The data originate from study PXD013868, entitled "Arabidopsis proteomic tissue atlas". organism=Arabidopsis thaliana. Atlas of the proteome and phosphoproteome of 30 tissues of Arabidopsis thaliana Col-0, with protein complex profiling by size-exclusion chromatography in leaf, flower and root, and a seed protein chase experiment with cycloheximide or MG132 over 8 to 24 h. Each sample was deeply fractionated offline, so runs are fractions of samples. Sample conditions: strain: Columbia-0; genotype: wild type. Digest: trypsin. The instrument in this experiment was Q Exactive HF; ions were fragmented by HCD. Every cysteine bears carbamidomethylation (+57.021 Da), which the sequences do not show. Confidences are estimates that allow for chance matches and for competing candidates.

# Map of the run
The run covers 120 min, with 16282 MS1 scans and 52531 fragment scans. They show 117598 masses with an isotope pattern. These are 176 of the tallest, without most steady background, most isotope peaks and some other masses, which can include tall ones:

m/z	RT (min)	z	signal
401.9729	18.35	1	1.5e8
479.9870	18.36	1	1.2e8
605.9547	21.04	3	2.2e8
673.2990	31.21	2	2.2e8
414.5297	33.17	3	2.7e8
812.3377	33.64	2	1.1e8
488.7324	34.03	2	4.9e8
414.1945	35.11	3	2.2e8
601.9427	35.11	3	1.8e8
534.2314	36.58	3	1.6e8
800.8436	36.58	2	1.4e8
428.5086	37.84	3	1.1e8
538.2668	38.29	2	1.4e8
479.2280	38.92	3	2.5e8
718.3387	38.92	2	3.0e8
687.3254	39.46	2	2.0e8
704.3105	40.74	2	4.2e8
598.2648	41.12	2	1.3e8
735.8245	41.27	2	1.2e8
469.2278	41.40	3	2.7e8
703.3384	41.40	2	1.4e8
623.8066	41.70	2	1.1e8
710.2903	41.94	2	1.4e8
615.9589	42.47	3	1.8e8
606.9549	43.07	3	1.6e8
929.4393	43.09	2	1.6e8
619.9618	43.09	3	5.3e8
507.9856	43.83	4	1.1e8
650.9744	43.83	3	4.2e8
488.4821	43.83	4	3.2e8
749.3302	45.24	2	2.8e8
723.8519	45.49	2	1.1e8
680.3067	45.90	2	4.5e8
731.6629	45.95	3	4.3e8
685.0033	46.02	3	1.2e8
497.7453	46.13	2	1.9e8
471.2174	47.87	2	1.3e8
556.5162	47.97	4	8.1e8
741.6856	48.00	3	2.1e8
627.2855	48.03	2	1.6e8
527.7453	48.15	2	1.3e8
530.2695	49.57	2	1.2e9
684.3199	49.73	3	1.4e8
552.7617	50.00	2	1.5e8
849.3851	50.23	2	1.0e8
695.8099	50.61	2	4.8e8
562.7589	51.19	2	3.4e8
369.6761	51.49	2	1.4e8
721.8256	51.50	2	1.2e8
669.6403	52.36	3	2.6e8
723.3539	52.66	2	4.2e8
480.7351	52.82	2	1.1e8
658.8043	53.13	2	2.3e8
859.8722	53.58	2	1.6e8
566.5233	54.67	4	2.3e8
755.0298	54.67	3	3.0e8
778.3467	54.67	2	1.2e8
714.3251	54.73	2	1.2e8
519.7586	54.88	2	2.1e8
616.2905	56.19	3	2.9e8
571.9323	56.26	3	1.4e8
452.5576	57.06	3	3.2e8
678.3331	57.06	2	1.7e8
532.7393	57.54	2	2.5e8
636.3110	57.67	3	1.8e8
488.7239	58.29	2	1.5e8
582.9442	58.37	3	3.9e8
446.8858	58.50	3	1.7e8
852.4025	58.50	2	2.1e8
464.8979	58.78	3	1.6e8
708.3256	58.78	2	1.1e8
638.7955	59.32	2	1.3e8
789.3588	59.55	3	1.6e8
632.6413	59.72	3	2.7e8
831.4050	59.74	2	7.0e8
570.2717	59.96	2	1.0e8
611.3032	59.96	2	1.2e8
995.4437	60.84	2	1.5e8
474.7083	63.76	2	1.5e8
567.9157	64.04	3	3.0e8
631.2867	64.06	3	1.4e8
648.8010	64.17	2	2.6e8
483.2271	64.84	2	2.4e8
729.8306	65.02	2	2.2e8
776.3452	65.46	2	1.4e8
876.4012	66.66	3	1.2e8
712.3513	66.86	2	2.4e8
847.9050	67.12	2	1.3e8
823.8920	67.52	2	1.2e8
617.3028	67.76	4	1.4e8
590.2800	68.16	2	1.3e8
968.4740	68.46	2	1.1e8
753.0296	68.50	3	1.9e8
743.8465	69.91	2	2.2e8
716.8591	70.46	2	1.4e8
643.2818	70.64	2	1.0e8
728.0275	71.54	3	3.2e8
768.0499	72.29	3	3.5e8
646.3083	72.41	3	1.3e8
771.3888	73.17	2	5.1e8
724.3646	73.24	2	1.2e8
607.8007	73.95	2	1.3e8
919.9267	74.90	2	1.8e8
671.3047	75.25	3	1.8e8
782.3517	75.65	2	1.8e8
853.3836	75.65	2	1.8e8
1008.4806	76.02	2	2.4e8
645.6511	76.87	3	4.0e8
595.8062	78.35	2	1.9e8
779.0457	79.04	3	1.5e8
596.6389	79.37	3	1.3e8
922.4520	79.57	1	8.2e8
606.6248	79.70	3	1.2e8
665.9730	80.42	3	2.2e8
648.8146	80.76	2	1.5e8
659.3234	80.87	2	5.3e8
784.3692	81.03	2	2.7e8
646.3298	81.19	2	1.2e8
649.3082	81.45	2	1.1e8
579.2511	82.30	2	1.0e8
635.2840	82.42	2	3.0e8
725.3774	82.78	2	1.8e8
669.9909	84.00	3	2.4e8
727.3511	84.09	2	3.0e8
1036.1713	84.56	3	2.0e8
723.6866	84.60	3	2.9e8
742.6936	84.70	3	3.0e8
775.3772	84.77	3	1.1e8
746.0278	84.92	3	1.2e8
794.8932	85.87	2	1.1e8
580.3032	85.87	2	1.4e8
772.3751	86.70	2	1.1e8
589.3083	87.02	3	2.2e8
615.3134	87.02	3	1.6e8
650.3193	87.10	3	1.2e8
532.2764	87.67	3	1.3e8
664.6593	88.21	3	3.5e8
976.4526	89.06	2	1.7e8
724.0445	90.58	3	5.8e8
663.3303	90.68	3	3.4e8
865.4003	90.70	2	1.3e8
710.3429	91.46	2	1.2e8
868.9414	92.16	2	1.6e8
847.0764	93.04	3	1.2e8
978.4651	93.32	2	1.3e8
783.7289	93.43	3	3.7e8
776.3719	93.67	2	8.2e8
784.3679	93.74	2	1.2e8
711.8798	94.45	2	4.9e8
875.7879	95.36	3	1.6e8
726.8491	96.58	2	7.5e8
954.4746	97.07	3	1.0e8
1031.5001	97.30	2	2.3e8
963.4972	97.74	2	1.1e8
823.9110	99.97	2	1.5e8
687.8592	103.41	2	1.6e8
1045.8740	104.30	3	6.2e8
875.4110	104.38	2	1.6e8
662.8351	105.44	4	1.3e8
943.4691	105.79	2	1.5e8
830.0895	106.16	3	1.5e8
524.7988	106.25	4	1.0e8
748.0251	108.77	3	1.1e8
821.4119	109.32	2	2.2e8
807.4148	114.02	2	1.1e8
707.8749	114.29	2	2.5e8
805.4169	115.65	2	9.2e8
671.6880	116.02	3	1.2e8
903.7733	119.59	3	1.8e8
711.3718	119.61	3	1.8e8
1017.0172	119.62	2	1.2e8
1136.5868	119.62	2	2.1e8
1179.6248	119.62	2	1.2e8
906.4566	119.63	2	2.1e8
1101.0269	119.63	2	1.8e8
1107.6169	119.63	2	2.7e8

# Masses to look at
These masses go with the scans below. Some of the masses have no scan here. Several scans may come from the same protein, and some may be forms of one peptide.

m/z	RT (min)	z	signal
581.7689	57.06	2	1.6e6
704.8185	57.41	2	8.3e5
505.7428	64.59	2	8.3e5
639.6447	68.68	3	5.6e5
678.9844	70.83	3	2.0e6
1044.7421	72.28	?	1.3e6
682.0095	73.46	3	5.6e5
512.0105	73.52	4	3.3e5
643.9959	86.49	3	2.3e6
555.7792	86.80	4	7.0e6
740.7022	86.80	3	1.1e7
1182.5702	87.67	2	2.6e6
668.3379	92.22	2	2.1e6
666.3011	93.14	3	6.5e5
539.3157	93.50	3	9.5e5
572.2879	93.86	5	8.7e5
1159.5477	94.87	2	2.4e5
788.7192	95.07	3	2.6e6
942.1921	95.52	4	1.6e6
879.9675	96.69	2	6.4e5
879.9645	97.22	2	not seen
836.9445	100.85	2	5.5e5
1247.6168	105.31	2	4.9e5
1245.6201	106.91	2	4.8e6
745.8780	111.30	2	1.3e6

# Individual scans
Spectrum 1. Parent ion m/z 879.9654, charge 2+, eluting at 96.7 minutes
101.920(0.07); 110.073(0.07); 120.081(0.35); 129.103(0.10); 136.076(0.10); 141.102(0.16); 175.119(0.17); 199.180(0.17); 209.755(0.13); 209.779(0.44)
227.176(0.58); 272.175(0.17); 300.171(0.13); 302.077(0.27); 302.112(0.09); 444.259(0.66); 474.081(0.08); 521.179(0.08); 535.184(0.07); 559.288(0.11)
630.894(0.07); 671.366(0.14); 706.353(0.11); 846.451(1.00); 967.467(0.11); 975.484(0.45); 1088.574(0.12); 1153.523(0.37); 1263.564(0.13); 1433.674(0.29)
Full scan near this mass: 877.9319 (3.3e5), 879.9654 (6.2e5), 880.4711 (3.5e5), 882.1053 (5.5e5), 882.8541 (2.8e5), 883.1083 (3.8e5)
Proposed sequence: LLVSEELQ[+0.9840]PFGEQLR, very likely
Protein: Phosphoenolpyruvate carboxylase 2 (PPC2, Q5GM68)
Explained peaks: y(1) +R 175.119; y(7) 846.451; y(8) +Q[+0.9840] 975.484; y(9) +L 1088.574; y(12) +SEE 1433.674; b(2) +LL 227.176; b(6) 671.366; a(2) 199.180; F immonium 120.081

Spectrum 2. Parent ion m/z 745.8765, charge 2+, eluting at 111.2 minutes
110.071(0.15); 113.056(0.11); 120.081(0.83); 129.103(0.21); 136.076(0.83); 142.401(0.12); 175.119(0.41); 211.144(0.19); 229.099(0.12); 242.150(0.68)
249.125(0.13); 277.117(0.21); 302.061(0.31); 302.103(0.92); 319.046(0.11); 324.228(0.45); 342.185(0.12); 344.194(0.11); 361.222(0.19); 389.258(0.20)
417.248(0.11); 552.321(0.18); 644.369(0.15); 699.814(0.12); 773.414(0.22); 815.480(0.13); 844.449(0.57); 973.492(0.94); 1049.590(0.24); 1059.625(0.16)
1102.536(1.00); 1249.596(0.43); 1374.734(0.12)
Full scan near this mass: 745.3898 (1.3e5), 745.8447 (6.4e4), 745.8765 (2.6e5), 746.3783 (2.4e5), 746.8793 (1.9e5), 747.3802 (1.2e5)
Proposed sequence: AGLFEEAENLLER, near certain
Protein: Pentatricopeptide repeat-containing protein At1g03540 (PCMP-E4, Q9LR69)
Explained peaks: y(1) +R 175.119; y(3) +LE 417.248; y(5) +NL 644.369; y(6) +E 773.414; y(7) +A 844.449; y(8) +E 973.492; y(9) +E 1102.536; y(10) +F 1249.596; b(3) +AGL 242.150; FE-CO internal 249.125; FE internal 277.117; F immonium 120.081

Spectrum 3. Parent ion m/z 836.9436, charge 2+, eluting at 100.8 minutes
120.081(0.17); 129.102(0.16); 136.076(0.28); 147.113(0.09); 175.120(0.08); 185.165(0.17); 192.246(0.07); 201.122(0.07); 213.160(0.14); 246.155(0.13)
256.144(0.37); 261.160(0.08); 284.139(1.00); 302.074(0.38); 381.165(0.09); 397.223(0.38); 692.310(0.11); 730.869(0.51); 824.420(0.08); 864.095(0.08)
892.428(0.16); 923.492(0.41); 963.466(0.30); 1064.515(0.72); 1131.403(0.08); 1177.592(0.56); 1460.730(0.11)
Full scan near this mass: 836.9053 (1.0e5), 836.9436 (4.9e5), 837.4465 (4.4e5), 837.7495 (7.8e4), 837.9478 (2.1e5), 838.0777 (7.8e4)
Proposed sequence: VLPWLTASLTEDEAK, near certain
Protein: Zinc finger protein BRUTUS (BTS, Q8LPQ5)
Explained peaks: y(1) +K 147.113; y(6) 692.310; y(8) +SL 892.428; y(9) +A 963.466; y(10) +T 1064.515; y(11) +L 1177.592; y(13) +PW 1460.730; y(13)^2 730.869; b(2) +VL 213.160; y(1)-H2O 129.102; y(2)-NH3 201.122; a(2) 185.165; PW-CO internal 256.144; PW internal 284.139; LPW internal 397.223

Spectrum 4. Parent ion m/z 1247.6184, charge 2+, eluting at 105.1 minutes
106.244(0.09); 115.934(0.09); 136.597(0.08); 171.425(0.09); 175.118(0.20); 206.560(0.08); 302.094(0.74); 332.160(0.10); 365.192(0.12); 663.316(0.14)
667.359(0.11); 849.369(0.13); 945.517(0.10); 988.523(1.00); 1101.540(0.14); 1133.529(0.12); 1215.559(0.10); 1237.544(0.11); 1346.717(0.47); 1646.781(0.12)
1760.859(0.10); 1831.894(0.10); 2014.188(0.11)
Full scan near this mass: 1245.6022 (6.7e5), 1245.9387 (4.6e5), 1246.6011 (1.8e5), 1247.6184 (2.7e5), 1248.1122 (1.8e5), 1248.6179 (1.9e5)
Proposed sequence: FPSPAYADDALGSTIPQADLVW[+3.9949]R, toss-up
Protein: Inorganic phosphate transporter 1-4 (PHT1-4, Q96303), if the peptide is right
Explained peaks: y(1) +R 175.118; y(2) +W[+3.9949] 365.192; y(8) 988.523; y(12) 1346.717; y(16) 1760.859; y(17) +A 1831.894; b(3) +FPS 332.160; b(6) +PAY 663.316; b(8) +AD 849.369

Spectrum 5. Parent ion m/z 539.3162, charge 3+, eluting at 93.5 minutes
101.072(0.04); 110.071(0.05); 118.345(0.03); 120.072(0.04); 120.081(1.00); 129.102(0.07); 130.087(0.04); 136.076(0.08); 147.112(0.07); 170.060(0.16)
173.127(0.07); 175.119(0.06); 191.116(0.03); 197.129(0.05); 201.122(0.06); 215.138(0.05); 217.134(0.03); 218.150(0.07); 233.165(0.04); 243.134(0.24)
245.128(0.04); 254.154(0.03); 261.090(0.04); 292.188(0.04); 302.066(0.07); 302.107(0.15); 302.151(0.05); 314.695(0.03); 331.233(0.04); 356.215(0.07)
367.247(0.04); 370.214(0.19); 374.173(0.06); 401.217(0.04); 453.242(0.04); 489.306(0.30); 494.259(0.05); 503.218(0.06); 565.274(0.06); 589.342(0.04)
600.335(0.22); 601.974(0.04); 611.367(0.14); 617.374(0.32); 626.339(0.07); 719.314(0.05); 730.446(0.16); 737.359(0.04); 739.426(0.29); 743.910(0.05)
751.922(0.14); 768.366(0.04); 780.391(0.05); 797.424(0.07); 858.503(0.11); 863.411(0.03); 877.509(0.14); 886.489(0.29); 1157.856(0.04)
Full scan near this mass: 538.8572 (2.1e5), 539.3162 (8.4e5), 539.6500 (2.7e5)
Proposed sequence: LPRPFQFLQGTIAK, near certain
Protein: Ferrochelatase-1, chloroplastic/mitochondrial (FC1, P42043)
Explained peaks: y(1) +K 147.112; y(2) +A 218.150; y(3) +I 331.233; y(5) +GT 489.306; y(6) +Q 617.374; y(7) +L 730.446; y(8) +F 877.509; y(13)^2 751.922; b(3) +LPR 367.247; b(5) +PF 611.367; b(6) +Q 739.426; b(6)^2 370.214; b(7) +F 886.489; y(1)-H2O 129.102; y(1)-NH3 130.087; y(2)-NH3 201.122; y(6)-NH3 600.335; b(3)-H2O^2 175.119; a(7) 858.503; TI-H2O internal 197.129; TI internal 215.138; PF-CO internal 217.134; PF internal 245.128; PRPFQ internal 626.339; Q immonium 101.072; F immonium 120.081

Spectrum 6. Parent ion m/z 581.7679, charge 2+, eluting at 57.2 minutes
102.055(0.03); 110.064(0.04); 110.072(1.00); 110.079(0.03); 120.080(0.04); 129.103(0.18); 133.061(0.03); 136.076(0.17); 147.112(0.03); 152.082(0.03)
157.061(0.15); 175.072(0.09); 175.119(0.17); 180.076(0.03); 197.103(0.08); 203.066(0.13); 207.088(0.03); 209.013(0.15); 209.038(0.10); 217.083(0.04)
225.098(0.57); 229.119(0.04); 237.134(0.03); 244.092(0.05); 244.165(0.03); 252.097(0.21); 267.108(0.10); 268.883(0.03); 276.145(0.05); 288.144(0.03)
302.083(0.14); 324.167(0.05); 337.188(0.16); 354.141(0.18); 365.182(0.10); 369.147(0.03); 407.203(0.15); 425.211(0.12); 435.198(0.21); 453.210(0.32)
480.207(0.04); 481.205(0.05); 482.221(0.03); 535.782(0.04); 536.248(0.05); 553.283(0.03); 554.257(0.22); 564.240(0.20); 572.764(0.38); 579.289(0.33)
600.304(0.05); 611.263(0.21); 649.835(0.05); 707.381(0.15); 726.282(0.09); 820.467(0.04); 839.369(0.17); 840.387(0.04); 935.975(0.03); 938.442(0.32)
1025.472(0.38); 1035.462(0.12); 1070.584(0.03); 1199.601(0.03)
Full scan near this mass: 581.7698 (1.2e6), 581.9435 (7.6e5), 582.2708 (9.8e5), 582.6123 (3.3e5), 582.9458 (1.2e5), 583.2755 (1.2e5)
Proposed sequence: HSVIDCFER, near certain
Protein: hypothetical protein (AT9943_LOCUS7250, A0A7G2E9S6)
Explained peaks: y(1) +R 175.119; y(4) +CFE 611.263; y(5) +D 726.282; y(6) +I 839.369; y(7) +V 938.442; y(8) +S 1025.472; b(2) +HS 225.098; b(3) +V 324.167; b(2)-H2O 207.088; a(2) 197.103; prec-H2O^2 572.764; ID internal 229.119; E immonium 102.055; H immonium 110.072; F immonium 120.080

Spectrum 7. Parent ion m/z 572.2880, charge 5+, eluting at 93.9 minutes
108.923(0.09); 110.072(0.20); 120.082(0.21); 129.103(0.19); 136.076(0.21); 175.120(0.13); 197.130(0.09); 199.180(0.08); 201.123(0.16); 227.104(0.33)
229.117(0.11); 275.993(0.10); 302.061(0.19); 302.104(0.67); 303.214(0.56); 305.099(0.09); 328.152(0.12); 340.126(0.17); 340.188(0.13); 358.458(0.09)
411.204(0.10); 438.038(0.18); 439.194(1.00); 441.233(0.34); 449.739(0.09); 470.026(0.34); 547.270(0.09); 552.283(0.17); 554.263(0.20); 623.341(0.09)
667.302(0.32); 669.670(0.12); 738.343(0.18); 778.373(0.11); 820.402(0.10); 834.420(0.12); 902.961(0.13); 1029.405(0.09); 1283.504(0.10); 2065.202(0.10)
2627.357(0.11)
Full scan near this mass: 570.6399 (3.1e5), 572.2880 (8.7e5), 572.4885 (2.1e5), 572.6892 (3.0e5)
Proposed sequence: HSDVLDAITTHLGIGSYKEWSEDKR, very likely
Protein: Phosphoenolpyruvate carboxylase 2 (PPC2, Q5GM68)
Explained peaks: y(1) +R 175.120; y(2) +K 303.214; y(6) 820.402; y(14)^2 834.420; y(15)^2 +H 902.961; y(17)^3 +TT 669.670; b(3) +HSD 340.126; b(4) +V 439.194; b(5) +L 552.283; b(6) +D 667.302; b(7) +A 738.343; LD-CO internal 201.123; LD internal 229.117; H immonium 110.072; Y immonium 136.076

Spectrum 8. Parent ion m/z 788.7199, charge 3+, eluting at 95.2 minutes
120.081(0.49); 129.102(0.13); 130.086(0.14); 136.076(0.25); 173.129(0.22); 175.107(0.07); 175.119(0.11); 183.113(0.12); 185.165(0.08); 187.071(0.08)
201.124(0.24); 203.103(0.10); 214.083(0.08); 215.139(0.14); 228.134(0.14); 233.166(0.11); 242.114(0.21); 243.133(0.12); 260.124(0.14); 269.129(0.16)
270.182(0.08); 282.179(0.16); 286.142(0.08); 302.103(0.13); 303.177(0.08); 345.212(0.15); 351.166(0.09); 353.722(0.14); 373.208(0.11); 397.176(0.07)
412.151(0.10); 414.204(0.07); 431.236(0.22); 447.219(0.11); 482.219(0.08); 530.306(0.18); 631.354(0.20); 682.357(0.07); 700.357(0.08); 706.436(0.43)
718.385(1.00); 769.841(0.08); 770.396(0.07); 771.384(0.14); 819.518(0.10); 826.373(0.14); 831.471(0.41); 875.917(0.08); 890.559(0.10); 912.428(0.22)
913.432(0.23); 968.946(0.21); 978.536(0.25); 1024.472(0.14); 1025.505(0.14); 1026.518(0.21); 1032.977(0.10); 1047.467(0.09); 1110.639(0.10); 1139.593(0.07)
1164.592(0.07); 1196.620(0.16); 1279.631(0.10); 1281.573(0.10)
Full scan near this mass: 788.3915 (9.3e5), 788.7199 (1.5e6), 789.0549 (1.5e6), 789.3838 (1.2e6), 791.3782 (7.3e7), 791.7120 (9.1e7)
Proposed sequence: VTVQGEVIEQSFGEEHLCFR, very likely
Protein: Phosphoenolpyruvate carboxylase 2 (PPC2, Q5GM68) (or a close relative)
Explained peaks: y(1) +R 175.119; y(3) +CF 482.219; y(8) 1047.467; y(10) +SF 1281.573; y(12)^2 +EQ 769.841; y(13)^2 +I 826.373; y(14)^2 +V 875.917; y(16)^2 +GE 968.946; y(17)^2 +Q 1032.977; b(2) +VT 201.124; y(17)-NH3^2 1024.472; b(2)-H2O 183.113; b(3)-H2O 282.179; a(2) 173.129; GEV internal 286.142; F immonium 120.081

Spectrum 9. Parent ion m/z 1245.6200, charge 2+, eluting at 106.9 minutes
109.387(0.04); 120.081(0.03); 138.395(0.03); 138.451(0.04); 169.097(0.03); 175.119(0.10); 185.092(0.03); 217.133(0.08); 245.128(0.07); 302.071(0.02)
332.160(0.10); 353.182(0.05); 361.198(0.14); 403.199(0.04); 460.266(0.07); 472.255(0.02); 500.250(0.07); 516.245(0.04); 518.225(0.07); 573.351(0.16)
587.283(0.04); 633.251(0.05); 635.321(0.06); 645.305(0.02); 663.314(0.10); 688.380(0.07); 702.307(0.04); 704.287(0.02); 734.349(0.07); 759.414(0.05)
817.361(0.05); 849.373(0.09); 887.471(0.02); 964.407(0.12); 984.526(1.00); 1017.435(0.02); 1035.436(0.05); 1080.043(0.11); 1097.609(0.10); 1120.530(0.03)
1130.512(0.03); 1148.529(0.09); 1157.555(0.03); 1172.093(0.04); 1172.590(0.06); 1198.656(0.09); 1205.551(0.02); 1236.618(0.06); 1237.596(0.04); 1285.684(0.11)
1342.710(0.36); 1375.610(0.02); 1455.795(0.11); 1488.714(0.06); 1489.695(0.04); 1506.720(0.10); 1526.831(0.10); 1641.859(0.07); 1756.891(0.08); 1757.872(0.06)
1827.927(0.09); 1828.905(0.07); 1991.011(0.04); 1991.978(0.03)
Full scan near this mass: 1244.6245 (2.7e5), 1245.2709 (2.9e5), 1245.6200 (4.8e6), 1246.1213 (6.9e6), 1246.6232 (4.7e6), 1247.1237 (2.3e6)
Proposed sequence: FPSPAYADDALGSTIPQADLVWR, near certain
Protein: Inorganic phosphate transporter 1-4 (PHT1-4, Q96303)
Explained peaks: y(1) +R 175.119; y(2) +W 361.198; y(3) +V 460.266; y(4) +L 573.351; y(5) +D 688.380; y(6) +A 759.414; y(7) +Q 887.471; y(8) +P 984.526; y(9) +I 1097.609; y(10) +T 1198.656; y(11) +S 1285.684; y(12) +G 1342.710; y(13) +L 1455.795; y(14) +A 1526.831; y(15) +D 1641.859; y(16) +D 1756.891; y(17) +A 1827.927; y(20)^2 +PAY 1080.043; y(22)^2 +PS 1172.093; b(2) +FP 245.128; b(3) +S 332.160; b(5) +PA 500.250; b(6) +Y 663.314; b(7) +A 734.349; b(8) +D 849.373; b(9) +D 964.407; b(10) +A 1035.436; b(11) +L 1148.529; b(12) +G 1205.551; b(15) +STI 1506.720; b(6)-H2O 645.305; b(10)-H2O 1017.435; b(11)-H2O 1130.512; b(14)-H2O 1375.610; a(2) 217.133; a(5) 472.255; a(6) 635.321; a(11) 1120.530; prec-H2O^2 1236.618; PA internal 169.097; PS internal 185.092; PSPA internal 353.182; PAYA internal 403.199; PSPAY internal 516.245; PAYAD internal 518.225; PSPAYA internal 587.283; PAYADD internal 633.251; F immonium 120.081; y(22)^2 iso1 1172.590

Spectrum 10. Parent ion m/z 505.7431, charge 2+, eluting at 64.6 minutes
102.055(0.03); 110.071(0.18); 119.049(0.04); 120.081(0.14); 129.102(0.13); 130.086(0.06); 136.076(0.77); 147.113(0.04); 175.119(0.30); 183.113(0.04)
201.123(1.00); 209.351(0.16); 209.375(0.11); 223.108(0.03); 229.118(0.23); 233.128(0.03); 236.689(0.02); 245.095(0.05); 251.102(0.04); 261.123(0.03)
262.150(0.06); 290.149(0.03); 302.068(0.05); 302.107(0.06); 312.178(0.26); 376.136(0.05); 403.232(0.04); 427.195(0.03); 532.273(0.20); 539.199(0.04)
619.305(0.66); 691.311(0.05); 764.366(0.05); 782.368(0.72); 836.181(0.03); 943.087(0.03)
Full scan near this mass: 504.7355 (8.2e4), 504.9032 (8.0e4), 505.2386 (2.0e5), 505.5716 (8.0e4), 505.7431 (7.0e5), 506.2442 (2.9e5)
Proposed sequence: DLYSEIDR, near certain
Protein: Kinesin-like protein KIN-5D (KIN5D, Q9LZU5)
Explained peaks: y(1) +R 175.119; y(2) +D 290.149; y(3) +I 403.232; y(4) +E 532.273; y(5) +S 619.305; y(6) +Y 782.368; b(2) +DL 229.118; a(2) 201.123; YS-CO internal 223.108; YS internal 251.102; E immonium 102.055; Y immonium 136.076

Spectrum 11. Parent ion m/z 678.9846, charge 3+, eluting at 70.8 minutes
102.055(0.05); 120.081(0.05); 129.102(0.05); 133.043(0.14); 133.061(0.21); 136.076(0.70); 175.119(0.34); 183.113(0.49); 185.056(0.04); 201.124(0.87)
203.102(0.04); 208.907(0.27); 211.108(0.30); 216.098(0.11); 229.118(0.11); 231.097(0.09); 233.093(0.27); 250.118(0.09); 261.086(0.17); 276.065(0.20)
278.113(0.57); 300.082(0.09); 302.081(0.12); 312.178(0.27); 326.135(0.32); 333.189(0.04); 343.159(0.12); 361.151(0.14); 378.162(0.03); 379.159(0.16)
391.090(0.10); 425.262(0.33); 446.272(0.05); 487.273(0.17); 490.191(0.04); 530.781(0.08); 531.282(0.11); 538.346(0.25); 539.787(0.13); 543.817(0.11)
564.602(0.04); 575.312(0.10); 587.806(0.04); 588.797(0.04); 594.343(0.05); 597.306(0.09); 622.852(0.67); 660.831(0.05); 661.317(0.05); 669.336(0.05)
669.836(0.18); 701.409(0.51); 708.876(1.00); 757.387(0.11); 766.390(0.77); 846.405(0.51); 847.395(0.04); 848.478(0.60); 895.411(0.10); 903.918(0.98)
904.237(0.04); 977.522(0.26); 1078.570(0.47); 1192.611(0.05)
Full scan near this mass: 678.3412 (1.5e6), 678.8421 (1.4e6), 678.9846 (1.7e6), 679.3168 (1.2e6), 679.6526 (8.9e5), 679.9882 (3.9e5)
Proposed sequence: EVDCDGDGTIRLEELASR, near certain
Protein: Probable calcium-binding protein CML36 (CML36, Q9SS31)
Explained peaks: y(1) +R 175.119; y(3) +AS 333.189; y(4) +L 446.272; y(5) +E 575.312; y(8)^2 +RLE 487.273; y(9)^2 +I 543.817; y(10)^2 +T 594.343; y(11)^2 +G 622.852; y(13)^2 +GD 708.876; y(14)^2 +D 766.390; y(15)^2 +C 846.405; y(15)^3 564.602; y(16)^2 +D 903.918; b(2) +EV 229.118; y(14)-H2O^2 757.387; y(16)-NH3^2 895.411; b(2)-H2O 211.108; b(3)-H2O 326.135; a(1) 102.055; a(2) 201.124; DC internal 276.065; DCD internal 391.090; C(cam) immonium 133.043

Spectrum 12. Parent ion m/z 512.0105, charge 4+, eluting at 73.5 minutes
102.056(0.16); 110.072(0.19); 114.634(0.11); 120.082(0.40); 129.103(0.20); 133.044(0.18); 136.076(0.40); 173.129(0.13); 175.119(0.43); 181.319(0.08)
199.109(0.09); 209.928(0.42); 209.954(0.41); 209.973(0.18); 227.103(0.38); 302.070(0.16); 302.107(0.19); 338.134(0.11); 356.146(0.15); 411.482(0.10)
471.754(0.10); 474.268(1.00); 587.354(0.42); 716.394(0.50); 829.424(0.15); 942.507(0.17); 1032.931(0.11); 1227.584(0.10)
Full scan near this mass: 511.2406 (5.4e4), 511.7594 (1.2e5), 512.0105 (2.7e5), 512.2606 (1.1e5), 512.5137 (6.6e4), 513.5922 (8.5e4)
Proposed sequence: HKGTYEIICPEEIGLER as its M+1 isotope, very likely
Protein: 2-isopropylmalate synthase 1, chloroplastic (IPMS1, Q9LPR4)
Explained peaks: y(1) +R 175.119; y(4) +GLE 474.268; y(5) +I 587.354; y(6) +E 716.394; b(7) 829.424; b(8) +I 942.507; b(8)^2 471.754; PE-CO internal 199.109; PE internal 227.103; PEE-H2O internal 338.134; PEE internal 356.146; E immonium 102.056; H immonium 110.072; C(cam) immonium 133.044; Y immonium 136.076

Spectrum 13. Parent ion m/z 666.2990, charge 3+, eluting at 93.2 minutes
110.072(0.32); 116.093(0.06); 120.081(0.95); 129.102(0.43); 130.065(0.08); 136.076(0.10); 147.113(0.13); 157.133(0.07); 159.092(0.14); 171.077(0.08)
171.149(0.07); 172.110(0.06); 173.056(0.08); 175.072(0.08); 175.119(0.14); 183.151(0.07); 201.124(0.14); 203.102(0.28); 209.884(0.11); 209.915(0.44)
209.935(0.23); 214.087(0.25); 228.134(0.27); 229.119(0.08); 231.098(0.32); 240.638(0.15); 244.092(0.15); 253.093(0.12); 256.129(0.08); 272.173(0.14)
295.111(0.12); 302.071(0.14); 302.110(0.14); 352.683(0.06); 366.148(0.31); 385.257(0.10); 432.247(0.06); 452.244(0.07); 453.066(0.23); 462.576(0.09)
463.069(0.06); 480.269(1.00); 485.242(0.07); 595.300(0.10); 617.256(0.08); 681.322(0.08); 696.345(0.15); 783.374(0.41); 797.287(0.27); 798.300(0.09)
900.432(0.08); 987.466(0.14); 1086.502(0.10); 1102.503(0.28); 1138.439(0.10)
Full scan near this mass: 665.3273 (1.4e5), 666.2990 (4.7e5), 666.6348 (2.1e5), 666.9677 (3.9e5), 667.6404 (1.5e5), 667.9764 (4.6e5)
Proposed sequence: TEFM[+15.9949]ALWDGFSTDPHAR, near certain
Protein: AAA+ ATPase domain-containing protein (At4g27680, A0A178V5Z4)
Explained peaks: y(1) +R 175.119; y(4) +PHA 480.269; y(4)^2 240.638; y(5) +D 595.300; y(6) +T 696.345; y(7) +S 783.374; y(9) +GF 987.466; y(10) +D 1102.503; b(2) +TE 231.098; a(2) 203.102; DG internal 173.056; FM[+15.9949] internal 295.111; FM[+15.9949]A internal 366.148; H immonium 110.072; F immonium 120.081; W immonium 159.092

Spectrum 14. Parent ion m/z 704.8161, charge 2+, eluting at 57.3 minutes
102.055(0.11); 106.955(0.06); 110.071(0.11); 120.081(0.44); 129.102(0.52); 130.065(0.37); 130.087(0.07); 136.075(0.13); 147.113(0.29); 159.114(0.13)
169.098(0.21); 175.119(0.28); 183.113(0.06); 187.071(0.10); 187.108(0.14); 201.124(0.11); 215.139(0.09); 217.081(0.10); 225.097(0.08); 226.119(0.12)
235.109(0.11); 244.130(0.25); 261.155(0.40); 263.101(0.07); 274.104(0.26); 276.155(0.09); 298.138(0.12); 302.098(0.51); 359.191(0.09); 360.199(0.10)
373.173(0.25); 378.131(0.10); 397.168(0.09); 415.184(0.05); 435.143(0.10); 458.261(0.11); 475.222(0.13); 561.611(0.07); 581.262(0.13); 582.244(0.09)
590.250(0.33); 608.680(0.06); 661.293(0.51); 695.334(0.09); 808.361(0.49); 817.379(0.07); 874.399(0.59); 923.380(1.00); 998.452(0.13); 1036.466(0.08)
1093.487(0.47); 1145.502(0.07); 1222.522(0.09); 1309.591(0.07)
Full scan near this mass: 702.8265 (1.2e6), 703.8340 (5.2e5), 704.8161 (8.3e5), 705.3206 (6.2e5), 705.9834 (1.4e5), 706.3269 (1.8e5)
Proposed sequence: VSEGIDFADDNAR, very likely
Protein: F2D10.21 (Q9LM82)
Explained peaks: y(1) +R 175.119; y(3) +NA 360.199; y(4) +D 475.222; y(5) +D 590.250; y(6) +A 661.293; y(7) +F 808.361; y(8) +D 923.380; y(9) +I 1036.466; y(10) +G 1093.487; y(11) +E 1222.522; y(12) +S 1309.591; b(2) +VS 187.108; b(4) +EG 373.173; b(2)-H2O 169.098; b(3)-H2O 298.138; a(2) 159.114; EG internal 187.071; SE internal 217.081; DF-CO internal 235.109; DF internal 263.101; SEG internal 274.104; ADD internal 302.098; EGID internal 415.184; E immonium 102.055; F immonium 120.081

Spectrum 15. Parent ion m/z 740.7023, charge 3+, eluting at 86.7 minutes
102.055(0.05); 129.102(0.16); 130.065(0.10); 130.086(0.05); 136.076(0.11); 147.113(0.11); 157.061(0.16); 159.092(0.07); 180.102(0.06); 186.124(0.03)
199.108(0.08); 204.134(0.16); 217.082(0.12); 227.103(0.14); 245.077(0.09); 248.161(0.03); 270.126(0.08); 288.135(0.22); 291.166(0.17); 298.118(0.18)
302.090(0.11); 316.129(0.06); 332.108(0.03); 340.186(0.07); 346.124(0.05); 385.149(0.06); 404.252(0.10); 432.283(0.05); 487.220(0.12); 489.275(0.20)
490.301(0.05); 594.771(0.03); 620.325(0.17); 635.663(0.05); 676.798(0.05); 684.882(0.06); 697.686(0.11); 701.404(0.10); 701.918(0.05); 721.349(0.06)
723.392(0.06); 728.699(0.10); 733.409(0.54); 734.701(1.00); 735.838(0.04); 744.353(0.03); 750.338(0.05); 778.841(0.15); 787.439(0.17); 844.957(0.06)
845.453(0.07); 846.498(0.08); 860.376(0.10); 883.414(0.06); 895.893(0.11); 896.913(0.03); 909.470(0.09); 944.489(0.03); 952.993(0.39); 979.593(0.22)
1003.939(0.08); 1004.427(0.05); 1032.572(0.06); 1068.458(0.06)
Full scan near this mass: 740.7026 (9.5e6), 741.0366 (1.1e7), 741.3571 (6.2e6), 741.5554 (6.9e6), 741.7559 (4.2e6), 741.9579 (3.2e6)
Proposed sequence: EWSEDKRQEWLLSELSGK, near certain
Protein: Phosphoenolpyruvate carboxylase 2 (PPC2, Q5GM68)
Explained peaks: y(1) +K 147.113; y(2) +G 204.134; y(3) +S 291.166; y(4) +L 404.252; y(6) +SE 620.325; y(7) +L 733.409; y(8) +L 846.498; y(9) +W 1032.572; y(12)^2 +RQE 723.392; y(13)^2 +K 787.439; y(14)^2 +D 844.957; y(15)^2 +E 909.470; y(16)^2 +S 952.993; y(16)^3 635.663; y(17)^3 +W 697.686; b(2) +EW 316.129; b(9)^2 594.771; b(11)^2 +WL 744.353; y(1)-H2O 129.102; y(1)-NH3 130.086; y(2)-H2O 186.124; b(2)-H2O 298.118; b(3)-H2O 385.149; b(11)-NH3^2 735.838; a(1) 102.055; a(2) 288.135; prec-H2O^3 734.701; SE internal 217.082; ED internal 245.077; SED internal 332.108; W immonium 159.092; y(14)^2 iso1 845.453

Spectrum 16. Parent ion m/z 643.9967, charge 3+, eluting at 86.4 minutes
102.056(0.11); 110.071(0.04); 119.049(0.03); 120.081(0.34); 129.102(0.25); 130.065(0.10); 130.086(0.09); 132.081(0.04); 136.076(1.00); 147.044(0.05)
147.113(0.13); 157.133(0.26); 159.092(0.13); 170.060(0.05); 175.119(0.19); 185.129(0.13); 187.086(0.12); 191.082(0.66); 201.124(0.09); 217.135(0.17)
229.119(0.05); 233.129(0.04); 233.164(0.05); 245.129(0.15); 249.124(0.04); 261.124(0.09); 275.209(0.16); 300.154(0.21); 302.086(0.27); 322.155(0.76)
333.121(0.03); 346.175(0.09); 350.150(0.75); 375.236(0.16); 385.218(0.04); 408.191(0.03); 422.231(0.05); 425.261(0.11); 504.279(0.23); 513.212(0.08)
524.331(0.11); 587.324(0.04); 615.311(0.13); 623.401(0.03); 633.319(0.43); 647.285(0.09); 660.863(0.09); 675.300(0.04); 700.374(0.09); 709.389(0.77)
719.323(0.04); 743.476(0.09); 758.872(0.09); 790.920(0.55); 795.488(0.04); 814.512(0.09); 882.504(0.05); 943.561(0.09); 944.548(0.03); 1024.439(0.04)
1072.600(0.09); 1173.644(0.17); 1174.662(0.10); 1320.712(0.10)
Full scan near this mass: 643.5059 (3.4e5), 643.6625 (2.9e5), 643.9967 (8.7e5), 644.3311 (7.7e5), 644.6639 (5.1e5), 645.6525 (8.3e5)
Proposed sequence: YWYPFTEEAVQQIKK, near certain
Protein: Ferrochelatase-1, chloroplastic/mitochondrial (FC1, P42043)
Explained peaks: y(1) +K 147.113; y(2) +K 275.209; y(6) 743.476; y(7) +A 814.512; y(8) +E 943.561; y(9) +E 1072.600; y(10) +T 1173.644; y(10)^2 587.324; y(11) +F 1320.712; y(11)^2 660.863; y(12)^2 +P 709.389; y(13)^2 +Y 790.920; b(2) +YW 350.150; b(3) +Y 513.212; y(1)-H2O 129.102; y(1)-NH3 130.086; y(12)-H2O^2 700.374; a(2) 322.155; PF-CO internal 217.135; YP-CO internal 233.129; PF internal 245.129; FT internal 249.124; YP internal 261.124; EAV internal 300.154; PFT internal 346.175; YPF internal 408.191; PFTEEA internal 675.300; E immonium 102.056; F immonium 120.081; Y immonium 136.076; W immonium 159.092

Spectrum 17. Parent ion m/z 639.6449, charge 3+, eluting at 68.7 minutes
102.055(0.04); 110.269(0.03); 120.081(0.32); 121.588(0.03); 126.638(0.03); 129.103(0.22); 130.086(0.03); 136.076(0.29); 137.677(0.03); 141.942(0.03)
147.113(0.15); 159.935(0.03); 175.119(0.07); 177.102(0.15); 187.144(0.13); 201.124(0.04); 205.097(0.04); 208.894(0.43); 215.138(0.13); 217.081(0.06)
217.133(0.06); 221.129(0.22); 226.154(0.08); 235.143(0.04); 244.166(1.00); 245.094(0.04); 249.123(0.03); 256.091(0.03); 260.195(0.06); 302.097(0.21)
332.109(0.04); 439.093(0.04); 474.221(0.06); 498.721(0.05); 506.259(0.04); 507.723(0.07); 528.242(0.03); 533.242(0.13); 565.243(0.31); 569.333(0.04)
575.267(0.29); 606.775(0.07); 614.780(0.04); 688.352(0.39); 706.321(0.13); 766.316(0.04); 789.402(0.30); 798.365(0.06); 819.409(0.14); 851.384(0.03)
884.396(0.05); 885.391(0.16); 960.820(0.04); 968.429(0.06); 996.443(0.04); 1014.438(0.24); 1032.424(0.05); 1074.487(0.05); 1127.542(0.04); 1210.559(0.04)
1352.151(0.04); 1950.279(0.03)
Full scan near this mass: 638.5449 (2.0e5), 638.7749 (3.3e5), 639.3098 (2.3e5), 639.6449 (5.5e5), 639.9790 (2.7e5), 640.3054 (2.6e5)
Proposed sequence: TFKEYETDLTLTDDPK as its M+1 isotope, near certain
Protein: non-specific serine/threonine protein kinase (AT9943_LOCUS13817, A0A7G2EUD6)
Explained peaks: y(1) +K 147.113; y(2) +P 244.166; y(4) +DD 474.221; y(5) +T 575.267; y(6) +L 688.352; y(7) +T 789.402; b(2) +TF 249.123; b(4) +KE 506.259; b(6) +YE 798.365; b(8) +TD 1014.438; b(8)^2 507.723; y(1)-H2O 129.103; y(1)-NH3 130.086; y(2)-H2O 226.154; b(8)-H2O^2 498.721; b(10)-H2O 1210.559; a(2) 221.129; LT-CO internal 187.144; LT internal 215.138; TD internal 217.081; TDD internal 332.109; E immonium 102.055; F immonium 120.081; Y immonium 136.076

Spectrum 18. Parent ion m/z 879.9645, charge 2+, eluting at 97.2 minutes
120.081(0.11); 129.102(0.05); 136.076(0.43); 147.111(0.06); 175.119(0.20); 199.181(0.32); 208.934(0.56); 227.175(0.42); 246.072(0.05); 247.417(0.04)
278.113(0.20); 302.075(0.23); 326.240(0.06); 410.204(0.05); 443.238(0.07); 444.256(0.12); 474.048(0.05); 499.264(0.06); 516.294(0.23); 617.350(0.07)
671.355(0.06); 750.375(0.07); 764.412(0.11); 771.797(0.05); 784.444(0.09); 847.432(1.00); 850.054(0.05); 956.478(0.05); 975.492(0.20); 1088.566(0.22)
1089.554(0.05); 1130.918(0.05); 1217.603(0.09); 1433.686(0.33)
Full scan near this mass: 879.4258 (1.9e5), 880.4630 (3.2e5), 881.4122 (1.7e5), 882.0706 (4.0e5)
Same precursor as scan 1. A modification may sit on another residue here, which would move the fragments between the two sites. Shared peaks include that scan's b(2), b(6), y(1), y(8), y(9) and y(12).
Proposed sequence: LLVSEELQPFGEQ[+0.9840]LR, very likely
Protein: Phosphoenolpyruvate carboxylase 2 (PPC2, Q5GM68)
Explained peaks: y(1) +R 175.119; y(6) 750.375; y(7) +P 847.432; y(8) +Q 975.492; y(9) +L 1088.566; y(10) +E 1217.603; y(12) +SE 1433.686; b(2) +LL 227.175; b(3) +V 326.240; b(6) +SEE 671.355; b(7) +L 784.444; a(2) 199.181; F immonium 120.081

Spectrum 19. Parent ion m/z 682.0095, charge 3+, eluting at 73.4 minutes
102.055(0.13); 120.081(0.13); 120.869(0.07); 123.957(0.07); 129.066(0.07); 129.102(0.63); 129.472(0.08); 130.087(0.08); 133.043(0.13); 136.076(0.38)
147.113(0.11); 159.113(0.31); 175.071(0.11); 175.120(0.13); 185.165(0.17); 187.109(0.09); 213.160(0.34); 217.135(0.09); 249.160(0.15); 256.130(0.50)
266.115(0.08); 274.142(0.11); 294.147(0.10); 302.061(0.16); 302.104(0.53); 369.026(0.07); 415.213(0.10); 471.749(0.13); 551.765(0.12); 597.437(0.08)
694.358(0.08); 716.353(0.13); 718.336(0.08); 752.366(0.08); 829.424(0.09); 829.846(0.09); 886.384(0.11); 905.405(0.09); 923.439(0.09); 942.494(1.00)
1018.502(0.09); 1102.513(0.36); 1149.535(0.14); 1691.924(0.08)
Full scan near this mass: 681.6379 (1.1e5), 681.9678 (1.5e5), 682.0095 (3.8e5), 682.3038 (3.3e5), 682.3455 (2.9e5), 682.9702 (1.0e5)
Proposed sequence: HKGTYEIICPEEIGLER, very likely
Protein: 2-isopropylmalate synthase 1, chloroplastic (IPMS1, Q9LPR4)
Explained peaks: y(1) +R 175.120; b(5)^2 294.147; b(7) +EI 829.424; b(7)^2 415.213; b(8) +I 942.494; b(8)^2 471.749; b(9) +C 1102.513; b(9)^2 551.765; E immonium 102.055; Y immonium 136.076

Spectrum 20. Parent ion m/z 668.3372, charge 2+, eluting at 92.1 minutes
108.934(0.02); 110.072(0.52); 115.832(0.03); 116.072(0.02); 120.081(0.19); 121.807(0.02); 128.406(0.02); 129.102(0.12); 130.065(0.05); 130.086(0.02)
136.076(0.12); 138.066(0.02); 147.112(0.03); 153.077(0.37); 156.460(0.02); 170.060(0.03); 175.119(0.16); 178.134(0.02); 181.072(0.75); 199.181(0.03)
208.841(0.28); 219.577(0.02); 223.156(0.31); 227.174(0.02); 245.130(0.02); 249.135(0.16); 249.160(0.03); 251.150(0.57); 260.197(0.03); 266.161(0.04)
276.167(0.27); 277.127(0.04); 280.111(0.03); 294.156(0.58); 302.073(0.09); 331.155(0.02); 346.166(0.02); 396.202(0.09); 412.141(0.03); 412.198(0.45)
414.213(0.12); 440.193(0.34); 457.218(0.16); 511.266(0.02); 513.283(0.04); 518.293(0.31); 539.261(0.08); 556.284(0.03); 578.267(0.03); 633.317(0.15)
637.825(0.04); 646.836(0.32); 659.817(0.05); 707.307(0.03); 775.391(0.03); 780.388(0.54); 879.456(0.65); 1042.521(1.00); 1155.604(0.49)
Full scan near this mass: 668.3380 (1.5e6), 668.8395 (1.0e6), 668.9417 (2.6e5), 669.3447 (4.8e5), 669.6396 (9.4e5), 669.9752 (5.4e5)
Proposed sequence: [+43.0058]-HLYVFDLETR, very likely
Protein: Thiohydroximate-O-sulfate sulfur/sulfate-lyase (nitrile-forming) NSP1 (NSP1, Q9SDM9) (or a close relative)
Explained peaks: y(1) +R 175.119; y(2) +T 276.167; y(4) +LE 518.293; y(5) +D 633.317; y(6) +F 780.388; y(7) +V 879.456; y(8) +Y 1042.521; y(9) +L 1155.604; b(1) +[+43.0058]-H 181.072; b(2) +L 294.156; b(3) +Y 457.218; b(4) +V 556.284; a(1) 153.077; a(2) 266.161; H immonium 110.072; F immonium 120.081; Y immonium 136.076

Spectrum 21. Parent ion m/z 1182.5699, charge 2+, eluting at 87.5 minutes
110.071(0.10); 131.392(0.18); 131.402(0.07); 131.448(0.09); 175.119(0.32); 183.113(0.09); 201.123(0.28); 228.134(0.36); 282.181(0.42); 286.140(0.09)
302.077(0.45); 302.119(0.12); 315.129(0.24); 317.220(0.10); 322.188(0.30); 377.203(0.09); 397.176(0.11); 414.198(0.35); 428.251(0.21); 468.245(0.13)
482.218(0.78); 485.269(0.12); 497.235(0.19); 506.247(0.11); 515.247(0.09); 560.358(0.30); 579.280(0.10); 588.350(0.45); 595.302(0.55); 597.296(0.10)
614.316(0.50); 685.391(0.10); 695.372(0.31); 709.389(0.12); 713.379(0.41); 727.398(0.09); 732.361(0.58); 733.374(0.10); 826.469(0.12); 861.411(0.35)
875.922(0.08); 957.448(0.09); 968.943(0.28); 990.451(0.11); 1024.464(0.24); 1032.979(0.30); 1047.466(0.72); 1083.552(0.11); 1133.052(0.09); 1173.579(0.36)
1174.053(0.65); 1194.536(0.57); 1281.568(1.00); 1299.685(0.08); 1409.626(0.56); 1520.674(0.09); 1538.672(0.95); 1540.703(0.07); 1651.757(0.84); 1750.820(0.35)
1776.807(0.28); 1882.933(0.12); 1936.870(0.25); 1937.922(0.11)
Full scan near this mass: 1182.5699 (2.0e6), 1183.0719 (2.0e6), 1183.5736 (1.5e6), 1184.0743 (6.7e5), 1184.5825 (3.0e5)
The same neutral mass as scan 8, in a different charge state, but 8 min earlier. Recurring here: that scan's b(2), y(1), y(3), y(8), y(10), y(14)^2, y(16)^2 and y(17)^2.
Proposed sequence: VTVQGEVIEQSFGEEHLCFR, near certain
Protein: Phosphoenolpyruvate carboxylase 2 (PPC2, Q5GM68) (or a close relative)
Explained peaks: y(1) +R 175.119; y(2) +F 322.188; y(3) +C 482.218; y(4) +L 595.302; y(5) +H 732.361; y(6) +E 861.411; y(7) +E 990.451; y(8) +G 1047.466; y(9) +F 1194.536; y(10) +S 1281.568; y(11) +Q 1409.626; y(12) +E 1538.672; y(13) +I 1651.757; y(14) +V 1750.820; y(14)^2 875.922; y(16) +GE 1936.870; y(16)^2 968.943; y(17)^2 +Q 1032.979; b(2) +VT 201.123; b(4) +VQ 428.251; b(5) +G 485.269; b(6) +E 614.316; b(7) +V 713.379; b(8) +I 826.469; b(17) 1882.933; y(12)-H2O 1520.674; y(17)-NH3^2 1024.464; b(2)-H2O 183.113; b(3)-H2O 282.181; b(5)-NH3 468.245; b(6)-NH3 597.296; b(7)-H2O 695.372; a(7) 685.391; prec-H2O^2 1173.579; prec-NH3^2 1174.053; VQ internal 228.134; GEV internal 286.140; QGE internal 315.129; VQGE internal 414.198; H immonium 110.071

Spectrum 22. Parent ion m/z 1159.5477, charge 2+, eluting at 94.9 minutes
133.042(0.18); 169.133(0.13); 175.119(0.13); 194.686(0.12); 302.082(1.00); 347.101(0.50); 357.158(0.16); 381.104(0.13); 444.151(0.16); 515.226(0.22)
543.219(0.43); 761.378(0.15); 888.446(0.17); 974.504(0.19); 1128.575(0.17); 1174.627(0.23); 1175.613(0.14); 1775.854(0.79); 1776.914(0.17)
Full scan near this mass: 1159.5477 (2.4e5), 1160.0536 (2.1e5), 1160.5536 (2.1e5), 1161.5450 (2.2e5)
Proposed sequence: ADCPVPEEFVTVNVDGSVLDR, very likely
Protein: Suppressor of mec-8 and unc-52 protein homolog 2 (SMU2, O48713)
Explained peaks: y(1) +R 175.119; y(7) 761.378; y(9) +NV 974.504; y(11) +TV 1174.627; y(16) 1775.854; y(16)^2 888.446; b(3) +ADC 347.101; b(4) +P 444.151; b(5) +V 543.219; a(5) 515.226; CPV internal 357.158; C(cam) immonium 133.042

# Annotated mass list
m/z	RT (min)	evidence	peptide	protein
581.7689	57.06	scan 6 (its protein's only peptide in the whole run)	HSVIDCFER	hypothetical protein (A0A7G2E9S6) (rests on one peptide)
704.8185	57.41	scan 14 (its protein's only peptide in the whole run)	VSEGIDFADDNAR	F2D10.21 (Q9LM82) (rests on one peptide)
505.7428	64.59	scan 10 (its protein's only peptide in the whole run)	DLYSEIDR	KIN5D (rests on one peptide)
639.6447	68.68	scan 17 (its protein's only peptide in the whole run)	TFKEYETDLTLTDDPK as its M+1 isotope	non-specific serine/threonine protein kinase (A0A7G2EUD6) (rests on one peptide)
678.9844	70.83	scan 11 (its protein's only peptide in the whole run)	EVDCDGDGTIRLEELASR	CML36 (rests on one peptide)
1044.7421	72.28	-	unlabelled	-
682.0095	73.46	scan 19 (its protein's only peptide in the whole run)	HKGTYEIICPEEIGLER	IPMS1 (rests on one peptide)
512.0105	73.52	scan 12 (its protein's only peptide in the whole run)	HKGTYEIICPEEIGLER as its M+1 isotope	IPMS1 (rests on one peptide)
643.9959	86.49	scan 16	YWYPFTEEAVQQIKK	FC1
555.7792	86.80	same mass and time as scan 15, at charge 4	EWSEDKRQEWLLSELSGK	PPC2
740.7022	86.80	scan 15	EWSEDKRQEWLLSELSGK	PPC2
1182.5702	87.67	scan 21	VTVQGEVIEQSFGEEHLCFR	PPC2 (or a close relative)
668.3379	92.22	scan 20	[+43.0058]-HLYVFDLETR	NSP1 (or a close relative)
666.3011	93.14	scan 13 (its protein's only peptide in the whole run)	TEFM[+15.9949]ALWDGFSTDPHAR	AAA+ ATPase domain-containing protein (A0A178V5Z4) (rests on one peptide)
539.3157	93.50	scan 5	LPRPFQFLQGTIAK	FC1
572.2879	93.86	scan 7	HSDVLDAITTHLGIGSYKEWSEDKR	PPC2
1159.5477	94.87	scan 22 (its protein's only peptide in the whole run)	ADCPVPEEFVTVNVDGSVLDR	SMU2 (rests on one peptide)
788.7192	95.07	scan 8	VTVQGEVIEQSFGEEHLCFR	PPC2 (or a close relative)
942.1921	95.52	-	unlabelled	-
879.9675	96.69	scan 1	LLVSEELQ[+0.9840]PFGEQLR	PPC2
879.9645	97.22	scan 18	LLVSEELQPFGEQ[+0.9840]LR	PPC2
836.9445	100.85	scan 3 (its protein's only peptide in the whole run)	VLPWLTASLTEDEAK	BTS (rests on one peptide)
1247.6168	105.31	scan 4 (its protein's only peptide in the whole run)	FPSPAYADDALGSTIPQADLVW[+3.9949]R (only a guess)	PHT1-4, if the peptide is right (rests on one peptide)
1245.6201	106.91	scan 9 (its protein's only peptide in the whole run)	FPSPAYADDALGSTIPQADLVWR	PHT1-4 (rests on one peptide)
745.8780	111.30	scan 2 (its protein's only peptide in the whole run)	AGLFEEAENLLER	PCMP-E4 (rests on one peptide)

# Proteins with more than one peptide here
- Scans 1, 7, 8, 15, 18 and 21: 4 peptides of Phosphoenolpyruvate carboxylase 2 (PPC2, Q5GM68). These scans cover residues 455-490, 663-682 and 840-854 of its 963 residues. 1 of the peptides could also come from a close relative.
- Scans 5 and 16: 2 peptides of Ferrochelatase-1, chloroplastic/mitochondrial (FC1, P42043). These scans cover residues 122-135 and 188-202 of its 466 residues.